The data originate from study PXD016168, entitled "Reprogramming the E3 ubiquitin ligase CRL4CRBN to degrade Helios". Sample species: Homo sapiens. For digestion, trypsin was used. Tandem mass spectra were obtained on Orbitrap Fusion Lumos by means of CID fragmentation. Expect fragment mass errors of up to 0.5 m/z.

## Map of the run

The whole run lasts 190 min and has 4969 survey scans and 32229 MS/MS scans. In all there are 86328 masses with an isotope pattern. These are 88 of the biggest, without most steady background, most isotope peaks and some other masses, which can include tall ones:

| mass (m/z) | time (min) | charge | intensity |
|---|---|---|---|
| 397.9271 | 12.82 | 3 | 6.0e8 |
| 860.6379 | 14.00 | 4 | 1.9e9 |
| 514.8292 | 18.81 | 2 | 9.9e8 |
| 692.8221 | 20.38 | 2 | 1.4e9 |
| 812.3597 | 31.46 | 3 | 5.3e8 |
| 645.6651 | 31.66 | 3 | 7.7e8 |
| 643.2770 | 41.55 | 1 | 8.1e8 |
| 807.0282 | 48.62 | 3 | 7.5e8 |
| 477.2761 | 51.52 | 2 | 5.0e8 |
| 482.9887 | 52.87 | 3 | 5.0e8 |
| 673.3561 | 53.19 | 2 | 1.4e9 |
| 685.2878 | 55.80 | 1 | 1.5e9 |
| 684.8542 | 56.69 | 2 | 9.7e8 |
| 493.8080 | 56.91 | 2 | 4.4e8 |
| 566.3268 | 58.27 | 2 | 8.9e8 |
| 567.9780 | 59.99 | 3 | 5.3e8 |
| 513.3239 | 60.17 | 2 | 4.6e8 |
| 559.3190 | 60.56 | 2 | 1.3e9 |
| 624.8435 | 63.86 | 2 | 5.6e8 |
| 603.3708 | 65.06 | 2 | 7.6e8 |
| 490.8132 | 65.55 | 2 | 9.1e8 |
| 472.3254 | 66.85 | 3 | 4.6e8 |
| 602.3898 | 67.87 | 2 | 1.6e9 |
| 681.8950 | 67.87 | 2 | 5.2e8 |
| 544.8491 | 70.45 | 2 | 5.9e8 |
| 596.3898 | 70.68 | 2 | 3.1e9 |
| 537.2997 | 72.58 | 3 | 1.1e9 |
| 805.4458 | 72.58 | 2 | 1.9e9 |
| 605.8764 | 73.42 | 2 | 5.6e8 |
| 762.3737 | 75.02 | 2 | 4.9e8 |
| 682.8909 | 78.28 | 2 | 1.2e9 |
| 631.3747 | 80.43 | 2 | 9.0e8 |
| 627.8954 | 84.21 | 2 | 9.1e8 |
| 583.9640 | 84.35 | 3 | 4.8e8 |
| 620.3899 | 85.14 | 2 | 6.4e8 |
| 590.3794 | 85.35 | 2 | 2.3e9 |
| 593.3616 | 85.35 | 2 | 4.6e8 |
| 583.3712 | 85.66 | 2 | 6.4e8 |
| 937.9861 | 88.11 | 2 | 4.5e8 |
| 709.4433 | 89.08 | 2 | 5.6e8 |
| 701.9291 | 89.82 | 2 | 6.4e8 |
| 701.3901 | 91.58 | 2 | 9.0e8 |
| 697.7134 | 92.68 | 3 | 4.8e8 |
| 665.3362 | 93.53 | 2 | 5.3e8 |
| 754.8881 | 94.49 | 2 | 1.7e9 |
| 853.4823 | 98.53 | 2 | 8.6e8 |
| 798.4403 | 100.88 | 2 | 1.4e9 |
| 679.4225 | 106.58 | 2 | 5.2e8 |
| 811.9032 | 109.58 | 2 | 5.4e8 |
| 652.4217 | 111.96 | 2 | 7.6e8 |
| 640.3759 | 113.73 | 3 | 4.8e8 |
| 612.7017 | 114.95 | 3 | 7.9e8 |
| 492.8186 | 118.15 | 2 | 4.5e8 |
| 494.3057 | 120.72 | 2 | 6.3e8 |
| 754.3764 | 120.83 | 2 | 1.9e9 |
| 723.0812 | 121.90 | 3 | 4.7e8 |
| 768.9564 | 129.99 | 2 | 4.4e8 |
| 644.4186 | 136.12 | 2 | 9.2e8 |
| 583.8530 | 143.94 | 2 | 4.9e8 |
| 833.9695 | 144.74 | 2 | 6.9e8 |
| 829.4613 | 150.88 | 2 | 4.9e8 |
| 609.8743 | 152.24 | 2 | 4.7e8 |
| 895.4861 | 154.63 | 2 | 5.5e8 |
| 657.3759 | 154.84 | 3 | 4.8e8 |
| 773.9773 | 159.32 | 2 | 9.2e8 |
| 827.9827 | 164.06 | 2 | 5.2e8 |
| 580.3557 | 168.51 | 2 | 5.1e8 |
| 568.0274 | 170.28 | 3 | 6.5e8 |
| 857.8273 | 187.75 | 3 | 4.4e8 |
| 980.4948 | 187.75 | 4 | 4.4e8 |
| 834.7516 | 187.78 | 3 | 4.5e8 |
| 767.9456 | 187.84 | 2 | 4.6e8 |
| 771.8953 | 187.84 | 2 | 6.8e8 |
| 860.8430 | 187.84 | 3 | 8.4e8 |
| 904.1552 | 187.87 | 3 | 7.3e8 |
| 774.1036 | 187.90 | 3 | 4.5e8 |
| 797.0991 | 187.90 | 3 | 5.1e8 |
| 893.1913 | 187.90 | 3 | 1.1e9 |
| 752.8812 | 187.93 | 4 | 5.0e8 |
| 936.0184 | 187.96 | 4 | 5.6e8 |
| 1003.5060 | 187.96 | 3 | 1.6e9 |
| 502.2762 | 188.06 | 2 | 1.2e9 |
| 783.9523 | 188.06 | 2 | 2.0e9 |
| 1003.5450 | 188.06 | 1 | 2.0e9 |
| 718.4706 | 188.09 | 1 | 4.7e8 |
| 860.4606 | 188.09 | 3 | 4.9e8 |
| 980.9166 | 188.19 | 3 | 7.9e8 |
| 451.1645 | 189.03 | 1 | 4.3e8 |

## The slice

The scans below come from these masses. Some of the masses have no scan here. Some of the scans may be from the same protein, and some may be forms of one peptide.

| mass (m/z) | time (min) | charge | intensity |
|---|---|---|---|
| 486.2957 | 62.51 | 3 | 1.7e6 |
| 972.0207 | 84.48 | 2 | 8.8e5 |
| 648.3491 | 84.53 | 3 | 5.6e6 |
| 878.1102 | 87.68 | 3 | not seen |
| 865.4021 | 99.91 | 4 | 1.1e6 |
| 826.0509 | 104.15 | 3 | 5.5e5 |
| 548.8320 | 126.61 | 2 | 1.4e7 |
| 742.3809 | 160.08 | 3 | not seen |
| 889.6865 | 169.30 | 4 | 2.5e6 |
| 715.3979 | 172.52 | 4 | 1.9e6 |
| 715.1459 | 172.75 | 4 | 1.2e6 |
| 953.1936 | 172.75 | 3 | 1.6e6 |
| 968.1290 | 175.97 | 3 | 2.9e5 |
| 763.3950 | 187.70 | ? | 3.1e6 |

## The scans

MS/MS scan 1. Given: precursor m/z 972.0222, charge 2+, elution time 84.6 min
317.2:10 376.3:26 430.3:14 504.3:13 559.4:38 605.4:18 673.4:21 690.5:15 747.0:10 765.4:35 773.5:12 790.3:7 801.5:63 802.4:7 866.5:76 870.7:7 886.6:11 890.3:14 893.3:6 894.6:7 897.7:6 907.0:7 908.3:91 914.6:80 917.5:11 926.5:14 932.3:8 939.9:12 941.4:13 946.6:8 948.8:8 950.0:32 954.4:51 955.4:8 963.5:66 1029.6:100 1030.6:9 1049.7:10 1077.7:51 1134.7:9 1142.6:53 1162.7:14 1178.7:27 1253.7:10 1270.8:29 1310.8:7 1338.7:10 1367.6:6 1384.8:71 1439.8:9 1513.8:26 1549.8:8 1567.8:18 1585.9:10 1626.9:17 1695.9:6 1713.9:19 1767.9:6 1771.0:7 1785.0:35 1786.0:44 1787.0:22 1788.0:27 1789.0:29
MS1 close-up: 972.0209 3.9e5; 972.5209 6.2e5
Peptide matches:
1) [TMT6plex]-SLENQLYTC[Carbamidomethyl]TQK[TMT6plex] - 0.99
Ion assignments: {"317.2": "b1+", "376.3": "y1+", "430.3": "b2+", "504.3": "y2+", "559.4": "b3+", "605.4": "y3+", "673.4": "b4+", "765.4": "y4+", "773.5": "a5+", "801.5": "b5+", "802.4": "b5+ iso1", "866.5": "y5+", "886.6": "a6+", "897.7": "b6-NH3+", "914.6": "b6+", "963.5": "precursor-H2O++", "1029.6": "y6+", "1030.6": "y6+ iso1", "1049.7": "a7+", "1077.7": "b7+", "1142.6": "y7+", "1178.7": "b8+", "1253.7": "y8-NH3+", "1270.8": "y8+", "1310.8": "a9+", "1338.7": "b9+", "1367.6": "y9-NH3+", "1384.8": "y9+", "1439.8": "b10+", "1513.8": "y10+", "1549.8": "b11-H2O+", "1567.8": "b11+", "1626.9": "y11+"}

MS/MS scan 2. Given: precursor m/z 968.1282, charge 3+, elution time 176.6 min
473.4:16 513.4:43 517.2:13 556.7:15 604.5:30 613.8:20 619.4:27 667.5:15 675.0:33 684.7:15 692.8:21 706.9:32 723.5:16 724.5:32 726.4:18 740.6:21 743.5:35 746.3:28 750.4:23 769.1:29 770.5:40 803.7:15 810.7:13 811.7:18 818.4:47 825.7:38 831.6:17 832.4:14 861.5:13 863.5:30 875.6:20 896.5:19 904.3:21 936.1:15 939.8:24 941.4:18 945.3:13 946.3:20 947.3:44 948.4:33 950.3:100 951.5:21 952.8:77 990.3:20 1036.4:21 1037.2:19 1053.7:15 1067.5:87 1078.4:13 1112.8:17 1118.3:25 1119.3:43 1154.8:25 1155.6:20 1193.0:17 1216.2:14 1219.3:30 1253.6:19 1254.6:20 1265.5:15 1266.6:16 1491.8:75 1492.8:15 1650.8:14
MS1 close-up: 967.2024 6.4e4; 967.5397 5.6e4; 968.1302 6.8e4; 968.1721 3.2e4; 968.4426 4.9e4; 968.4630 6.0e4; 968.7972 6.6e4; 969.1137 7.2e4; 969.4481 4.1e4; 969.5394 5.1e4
Peptide matches: unknown

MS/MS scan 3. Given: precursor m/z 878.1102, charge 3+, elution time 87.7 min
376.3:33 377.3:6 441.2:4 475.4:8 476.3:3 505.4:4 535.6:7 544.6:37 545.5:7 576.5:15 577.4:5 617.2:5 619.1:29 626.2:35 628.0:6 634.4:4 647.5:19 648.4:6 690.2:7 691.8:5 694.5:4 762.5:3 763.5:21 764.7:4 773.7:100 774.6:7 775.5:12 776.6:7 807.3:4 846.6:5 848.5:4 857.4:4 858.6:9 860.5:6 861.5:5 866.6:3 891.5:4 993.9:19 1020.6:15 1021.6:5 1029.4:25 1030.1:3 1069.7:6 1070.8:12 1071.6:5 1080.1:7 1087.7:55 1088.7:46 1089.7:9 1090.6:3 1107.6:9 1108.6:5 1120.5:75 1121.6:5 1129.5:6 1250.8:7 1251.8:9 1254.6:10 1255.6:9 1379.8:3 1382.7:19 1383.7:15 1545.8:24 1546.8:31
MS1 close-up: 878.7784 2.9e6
Peptide matches:
1) [TMT6plex]-GSSSVDEESFQYPSQQATVK[TMT6plex] - 0.99
Ion assignments: {"376.3": "y1+", "377.3": "y1+ iso1", "475.4": "y2+", "476.3": "y2+ iso1", "544.6": "y8++", "576.5": "y3+", "577.4": "y3+ iso1", "619.1": "b10-H2O++", "626.2": "y9++", "628.0": "b10++", "647.5": "y4+ or b5+", "690.2": "y10++", "691.8": "b11++", "762.5": "b6+", "763.5": "y11++", "773.7": "b12++", "775.5": "y5+", "776.6": "y5+ iso1", "891.5": "b7+", "993.9": "y15++ or b16++", "1020.6": "b8+", "1021.6": "b8+ iso1", "1029.4": "b17++", "1069.7": "y8-H2O+", "1070.8": "b18-H2O++ or y8-NH3+", "1087.7": "y8+", "1088.7": "y8+ iso1", "1107.6": "b9+", "1108.6": "b9+ iso1", "1250.8": "y9+", "1254.6": "b10+", "1255.6": "b10+ iso1", "1382.7": "b11+", "1383.7": "b11+ iso1", "1545.8": "b12+"}

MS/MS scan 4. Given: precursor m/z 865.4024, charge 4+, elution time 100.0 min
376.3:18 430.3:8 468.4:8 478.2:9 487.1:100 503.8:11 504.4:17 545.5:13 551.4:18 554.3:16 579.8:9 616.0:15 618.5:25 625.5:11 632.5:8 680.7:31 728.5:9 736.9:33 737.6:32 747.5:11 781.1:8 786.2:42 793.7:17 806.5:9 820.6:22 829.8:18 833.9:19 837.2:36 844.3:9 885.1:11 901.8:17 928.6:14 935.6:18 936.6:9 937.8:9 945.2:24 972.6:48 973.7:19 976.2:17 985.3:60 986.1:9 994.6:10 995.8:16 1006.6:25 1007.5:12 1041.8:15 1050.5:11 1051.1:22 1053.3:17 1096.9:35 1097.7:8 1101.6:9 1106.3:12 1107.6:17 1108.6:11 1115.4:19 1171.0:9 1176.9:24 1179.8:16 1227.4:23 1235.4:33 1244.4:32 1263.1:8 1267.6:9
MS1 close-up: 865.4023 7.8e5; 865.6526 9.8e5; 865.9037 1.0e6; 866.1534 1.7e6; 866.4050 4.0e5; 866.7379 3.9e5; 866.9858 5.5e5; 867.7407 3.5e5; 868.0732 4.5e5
Peptide matches:
1) [TMT6plex]-SISC[Carbamidomethyl]EEATC[Carbamidomethyl]SDTSESILEEEPQENQK[TMT6plex] - 0.99
Ion assignments: {"376.3": "y1+", "430.3": "b2+", "468.4": "b6++", "487.1": "y6++", "504.4": "y2+", "551.4": "y7++", "616.0": "y8++", "618.5": "y3+", "680.7": "y9++", "736.9": "y10++", "747.5": "y4+", "793.7": "y11++", "806.5": "b5+", "820.6": "b13-H2O++", "837.2": "y12++", "885.1": "b14-H2O++", "901.8": "y13++", "928.6": "b15-H2O++", "935.6": "b6+", "936.6": "b6+ iso1", "937.8": "b15++", "945.2": "y14++", "972.6": "y6+", "973.7": "y6+ iso1", "985.3": "b16-H2O++", "995.8": "y15++", "1006.6": "b7+", "1007.5": "b7+ iso1", "1050.5": "b17++", "1053.3": "y16++", "1096.9": "y17++", "1101.6": "y7+", "1107.6": "b8+", "1108.6": "b8+ iso1", "1115.4": "b18++", "1176.9": "y18++", "1179.8": "b19++", "1227.4": "y19++", "1235.4": "b20-H2O++", "1244.4": "b20++", "1267.6": "b9+"}

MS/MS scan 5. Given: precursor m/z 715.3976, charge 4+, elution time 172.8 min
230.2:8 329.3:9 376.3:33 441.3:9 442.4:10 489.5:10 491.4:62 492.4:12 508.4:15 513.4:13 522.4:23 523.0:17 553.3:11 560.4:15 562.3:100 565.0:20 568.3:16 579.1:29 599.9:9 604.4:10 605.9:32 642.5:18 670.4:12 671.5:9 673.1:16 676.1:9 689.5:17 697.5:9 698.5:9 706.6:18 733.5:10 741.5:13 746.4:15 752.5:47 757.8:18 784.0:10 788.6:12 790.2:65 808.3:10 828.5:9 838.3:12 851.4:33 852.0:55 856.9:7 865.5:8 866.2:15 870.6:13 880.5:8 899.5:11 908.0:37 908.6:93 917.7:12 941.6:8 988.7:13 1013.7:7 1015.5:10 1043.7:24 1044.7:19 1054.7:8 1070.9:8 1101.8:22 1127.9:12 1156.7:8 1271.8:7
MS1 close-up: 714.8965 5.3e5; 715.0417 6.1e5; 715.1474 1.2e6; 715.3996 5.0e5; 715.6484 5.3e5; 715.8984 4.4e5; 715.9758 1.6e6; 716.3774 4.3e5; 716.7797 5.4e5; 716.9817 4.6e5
Peptide matches:
1) [TMT6plex]-EPDVSEELDTK[TMT6plex]LPLDGGLDK[TMT6plex] at M+1 - 0.99
Ion assignments: {"376.3": "y1+", "491.4": "y2+", "492.4": "y2+ iso1", "522.4": "y8++", "553.3": "b3-H2O+", "579.1": "y9++", "604.4": "y3+", "642.5": "a4+", "670.4": "b4+", "673.1": "b10++", "757.8": "y10++", "808.3": "y11++", "851.4": "b11++", "865.5": "y12++", "908.0": "b12++", "1015.5": "b7+", "1043.7": "y8+", "1044.7": "y8+ iso1", "1070.9": "b15++", "1127.9": "b17++", "1156.7": "y9+"}

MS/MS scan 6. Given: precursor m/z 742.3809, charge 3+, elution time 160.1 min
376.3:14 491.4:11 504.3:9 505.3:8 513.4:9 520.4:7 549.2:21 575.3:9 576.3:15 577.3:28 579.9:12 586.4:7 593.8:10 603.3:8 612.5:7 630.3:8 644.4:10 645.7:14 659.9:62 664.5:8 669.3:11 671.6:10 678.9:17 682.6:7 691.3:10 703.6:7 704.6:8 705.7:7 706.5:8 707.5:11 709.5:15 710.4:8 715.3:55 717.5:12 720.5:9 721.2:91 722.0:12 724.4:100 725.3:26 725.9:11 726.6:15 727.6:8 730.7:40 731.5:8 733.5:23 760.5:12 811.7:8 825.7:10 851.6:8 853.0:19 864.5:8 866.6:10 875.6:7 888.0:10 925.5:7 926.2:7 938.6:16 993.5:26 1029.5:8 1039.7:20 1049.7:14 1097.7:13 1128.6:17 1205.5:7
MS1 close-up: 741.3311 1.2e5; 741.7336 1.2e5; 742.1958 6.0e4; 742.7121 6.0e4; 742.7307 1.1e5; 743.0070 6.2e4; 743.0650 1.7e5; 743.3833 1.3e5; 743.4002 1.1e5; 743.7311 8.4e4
Peptide matches:
1) [TMT6plex]-VSGLM[Oxidation]MANHTSISSLFER - 0.70
2) [TMT6plex]-VSGLMM[Oxidation]ANHTSISSLFER - 0.30
Ion assignments, taking the likeliest candidate: {"520.4": "y9++", "586.4": "b4+", "593.8": "b9++", "644.4": "b10++", "720.5": "y6-H2O+", "733.5": "b5+", "851.6": "y7+", "864.5": "b6+", "888.0": "b15++", "938.6": "y8+", "1039.7": "y9+", "1049.7": "b8+"}

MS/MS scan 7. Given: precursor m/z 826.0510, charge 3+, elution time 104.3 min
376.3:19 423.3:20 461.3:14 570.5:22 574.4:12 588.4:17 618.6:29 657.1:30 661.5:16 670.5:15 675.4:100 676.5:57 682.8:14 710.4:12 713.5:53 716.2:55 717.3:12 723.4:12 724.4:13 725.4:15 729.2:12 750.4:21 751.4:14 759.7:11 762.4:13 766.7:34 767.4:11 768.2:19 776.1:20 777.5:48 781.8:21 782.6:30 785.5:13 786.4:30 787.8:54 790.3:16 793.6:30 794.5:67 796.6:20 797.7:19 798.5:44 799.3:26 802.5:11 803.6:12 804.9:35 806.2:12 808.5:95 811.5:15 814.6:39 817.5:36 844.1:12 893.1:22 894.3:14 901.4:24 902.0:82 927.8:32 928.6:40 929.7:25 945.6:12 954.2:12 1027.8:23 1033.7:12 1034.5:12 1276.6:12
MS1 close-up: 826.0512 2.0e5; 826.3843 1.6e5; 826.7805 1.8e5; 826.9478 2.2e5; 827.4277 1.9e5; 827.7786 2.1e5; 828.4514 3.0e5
Peptide matches:
1) [TMT6plex]-GTEASPPQNNSGSSS[Phospho]PVFTFR - 0.35
2) [TMT6plex]-GTEASPPQNNS[Phospho]GSSSPVFTFR - 0.30
3) [TMT6plex]-GTEASPPQNNSGSS[Phospho]SPVFTFR - 0.05
Ion assignments, taking the likeliest candidate: {"423.3": "y3+", "588.4": "b4+", "657.1": "b11++", "675.4": "b5+", "676.5": "b5+ iso1", "729.2": "b13++", "766.7": "y6+", "793.6": "precursor-H3PO4+++", "901.4": "y16++", "954.2": "b17++", "1027.8": "b18++"}

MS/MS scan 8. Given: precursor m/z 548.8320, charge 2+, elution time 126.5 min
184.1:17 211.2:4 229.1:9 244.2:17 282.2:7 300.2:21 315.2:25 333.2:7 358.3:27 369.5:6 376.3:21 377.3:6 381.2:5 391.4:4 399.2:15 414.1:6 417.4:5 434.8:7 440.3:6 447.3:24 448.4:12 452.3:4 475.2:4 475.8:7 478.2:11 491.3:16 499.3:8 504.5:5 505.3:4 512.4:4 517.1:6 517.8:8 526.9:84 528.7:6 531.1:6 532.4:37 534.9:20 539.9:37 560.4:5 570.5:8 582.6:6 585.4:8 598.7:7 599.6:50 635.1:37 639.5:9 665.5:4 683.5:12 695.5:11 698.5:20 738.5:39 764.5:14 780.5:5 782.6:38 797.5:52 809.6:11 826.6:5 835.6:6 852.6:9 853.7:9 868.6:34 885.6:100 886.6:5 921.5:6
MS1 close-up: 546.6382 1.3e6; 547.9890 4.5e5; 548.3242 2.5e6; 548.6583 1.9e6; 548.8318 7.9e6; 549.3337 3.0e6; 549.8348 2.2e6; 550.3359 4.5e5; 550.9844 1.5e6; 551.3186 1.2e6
Peptide matches: none found

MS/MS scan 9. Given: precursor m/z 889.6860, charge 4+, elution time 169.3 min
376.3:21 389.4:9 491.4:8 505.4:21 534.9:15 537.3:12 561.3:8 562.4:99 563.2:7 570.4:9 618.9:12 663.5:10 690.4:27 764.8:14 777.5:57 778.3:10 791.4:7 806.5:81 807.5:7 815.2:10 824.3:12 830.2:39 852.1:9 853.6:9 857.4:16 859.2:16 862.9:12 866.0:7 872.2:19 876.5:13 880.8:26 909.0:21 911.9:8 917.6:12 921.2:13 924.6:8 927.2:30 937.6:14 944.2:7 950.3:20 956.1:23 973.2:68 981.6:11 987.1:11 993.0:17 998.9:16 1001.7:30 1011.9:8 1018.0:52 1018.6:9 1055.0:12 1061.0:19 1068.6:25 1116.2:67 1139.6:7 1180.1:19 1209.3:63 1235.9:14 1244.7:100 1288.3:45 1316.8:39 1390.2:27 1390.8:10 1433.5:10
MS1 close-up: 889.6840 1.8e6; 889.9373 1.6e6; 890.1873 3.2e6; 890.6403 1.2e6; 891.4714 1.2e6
Peptide matches:
1) [TMT6plex]-LYNPENIYLSEHGGGAGNN[Deamidated]WASGFSQGEK[TMT6plex] - 0.50
2) [TMT6plex]-LYNPENIYLSEHGGGAGN[Deamidated]NWASGFSQGEK[TMT6plex] - 0.45
Ion assignments, taking the likeliest candidate: {"376.3": "y1+", "389.4": "y5++", "491.4": "y7++", "505.4": "y2+", "534.9": "y8++", "562.4": "y3+", "563.2": "y3+ iso1", "570.4": "y9++", "663.5": "y10++", "690.4": "y4+", "777.5": "y5+", "778.3": "y5+ iso1", "806.5": "y13++", "852.1": "b12++", "909.0": "b14++", "924.6": "y6+", "927.2": "y17++", "937.6": "b15++", "973.2": "b16++", "981.6": "y7+", "987.1": "y18-H2O++", "1001.7": "b17++", "1068.6": "y8+", "1116.2": "b19++", "1139.6": "y9+", "1209.3": "b20++", "1244.7": "b21++", "1288.3": "b22++", "1316.8": "b23++", "1390.2": "b24++"}

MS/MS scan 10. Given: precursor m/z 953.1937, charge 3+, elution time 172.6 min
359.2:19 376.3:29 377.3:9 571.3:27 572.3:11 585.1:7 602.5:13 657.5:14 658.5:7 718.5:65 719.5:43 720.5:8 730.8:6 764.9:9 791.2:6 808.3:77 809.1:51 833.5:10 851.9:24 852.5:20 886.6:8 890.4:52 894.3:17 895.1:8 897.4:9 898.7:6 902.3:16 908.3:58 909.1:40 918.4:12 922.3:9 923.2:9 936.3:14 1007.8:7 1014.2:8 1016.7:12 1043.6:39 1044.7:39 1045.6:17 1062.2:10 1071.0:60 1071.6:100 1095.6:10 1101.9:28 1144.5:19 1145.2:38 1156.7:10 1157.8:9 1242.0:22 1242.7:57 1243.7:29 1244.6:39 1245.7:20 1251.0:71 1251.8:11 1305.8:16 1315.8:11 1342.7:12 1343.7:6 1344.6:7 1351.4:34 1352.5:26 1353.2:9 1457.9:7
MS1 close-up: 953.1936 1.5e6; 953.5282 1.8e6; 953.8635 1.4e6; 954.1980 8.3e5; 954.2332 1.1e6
Peptide matches:
1) [TMT6plex]-EPDVSEELDTK[TMT6plex]LPLDGGLDK[TMT6plex] - 0.99
Ion assignments: {"359.2": "b1+", "376.3": "y1+", "377.3": "y1+ iso1", "571.3": "b3+", "572.3": "b3+ iso1", "718.5": "y5+", "808.3": "y11++", "833.5": "y6+", "851.9": "b11++", "886.6": "b6+", "908.3": "b12++", "922.3": "y13++", "1043.6": "y8+", "1071.0": "b15++", "1144.5": "y17++", "1156.7": "y9+", "1344.6": "b10+"}

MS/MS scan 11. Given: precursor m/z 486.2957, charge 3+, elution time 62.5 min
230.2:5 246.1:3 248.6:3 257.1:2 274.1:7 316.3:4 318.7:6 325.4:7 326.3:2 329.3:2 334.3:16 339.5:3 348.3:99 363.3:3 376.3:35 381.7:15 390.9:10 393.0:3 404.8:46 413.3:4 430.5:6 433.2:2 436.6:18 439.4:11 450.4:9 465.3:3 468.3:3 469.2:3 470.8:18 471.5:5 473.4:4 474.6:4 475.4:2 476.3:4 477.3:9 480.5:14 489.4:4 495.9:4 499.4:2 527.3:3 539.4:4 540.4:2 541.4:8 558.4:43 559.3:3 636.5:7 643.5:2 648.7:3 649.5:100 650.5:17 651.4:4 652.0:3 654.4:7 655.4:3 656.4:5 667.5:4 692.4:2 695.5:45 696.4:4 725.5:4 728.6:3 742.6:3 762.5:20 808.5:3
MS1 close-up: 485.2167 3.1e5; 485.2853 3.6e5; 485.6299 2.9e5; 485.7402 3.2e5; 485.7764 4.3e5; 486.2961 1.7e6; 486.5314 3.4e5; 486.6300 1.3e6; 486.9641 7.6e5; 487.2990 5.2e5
Peptide matches:
1) [TMT6plex]-VTQHLC[Carbamidomethyl]LK[TMT6plex] - 0.99
Ion assignments: {"329.3": "b1+", "348.3": "b4++", "376.3": "y1+", "381.7": "y4++", "404.8": "b5++", "450.4": "y5++", "480.5": "precursor-H2O+++", "489.4": "y2+", "541.4": "b7++ or b3-NH3+", "558.4": "b3+", "559.3": "b3+ iso1", "649.5": "y3+", "650.5": "y3+ iso1", "695.5": "b4+", "696.4": "b4+ iso1", "762.5": "y4+", "808.5": "b5+"}

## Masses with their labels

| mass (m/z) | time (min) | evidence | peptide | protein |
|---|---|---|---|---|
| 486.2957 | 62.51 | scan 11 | [TMT6plex]-VTQHLC[Carbamidomethyl]LK[TMT6plex] | PARP14 |
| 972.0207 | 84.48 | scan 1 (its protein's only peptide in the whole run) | [TMT6plex]-SLENQLYTC[Carbamidomethyl]TQK[TMT6plex] | TRAF3IP3 (rests on one peptide) |
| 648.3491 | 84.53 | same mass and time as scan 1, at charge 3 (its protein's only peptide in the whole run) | [TMT6plex]-SLENQLYTC[Carbamidomethyl]TQK[TMT6plex] | TRAF3IP3 (rests on one peptide) |
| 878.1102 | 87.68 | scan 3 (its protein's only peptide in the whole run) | [TMT6plex]-GSSSVDEESFQYPSQQATVK[TMT6plex] | HMGXB4 (rests on one peptide) |
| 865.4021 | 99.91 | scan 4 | [TMT6plex]-SISC[Carbamidomethyl]EEATC[Carbamidomethyl]SDTSESILEEEPQENQK[TMT6plex] | URI1 |
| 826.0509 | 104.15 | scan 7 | [TMT6plex]-GTEASPPQNNSGSSS[Phospho]PVFTFR (only a guess) | CAMSAP3, if the peptide is right |
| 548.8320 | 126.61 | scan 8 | unknown | - |
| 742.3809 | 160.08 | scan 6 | [TMT6plex]-VSGLM[Oxidation]MANHTSISSLFER (site uncertain) | TUBG1 |
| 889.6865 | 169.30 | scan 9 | [TMT6plex]-LYNPENIYLSEHGGGAGNN[Deamidated]WASGFSQGEK[TMT6plex] (site uncertain) | TUBG1 (or a close relative) |
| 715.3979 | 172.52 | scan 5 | [TMT6plex]-EPDVSEELDTK[TMT6plex]LPLDGGLDK[TMT6plex] at M+1 | PARP14 |
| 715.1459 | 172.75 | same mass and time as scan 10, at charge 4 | [TMT6plex]-EPDVSEELDTK[TMT6plex]LPLDGGLDK[TMT6plex] | PARP14 |
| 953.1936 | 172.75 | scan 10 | [TMT6plex]-EPDVSEELDTK[TMT6plex]LPLDGGLDK[TMT6plex] | PARP14 |
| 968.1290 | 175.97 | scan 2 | unknown | - |
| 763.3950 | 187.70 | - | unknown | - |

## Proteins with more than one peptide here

- Scans 5, 10 and 11: 2 peptides of Protein mono-ADP-ribosyltransferase PARP14 (PARP14, Q460N5). These scans cover residues 117-136 and 504-511 of its 1801 residues.
- Scans 6 and 9: 2 peptides of Tubulin gamma-1 chain (TUBG1, P23258). These scans cover residues 85-113 and 373-390 of its 451 residues. 1 of the peptides could also come from a close relative.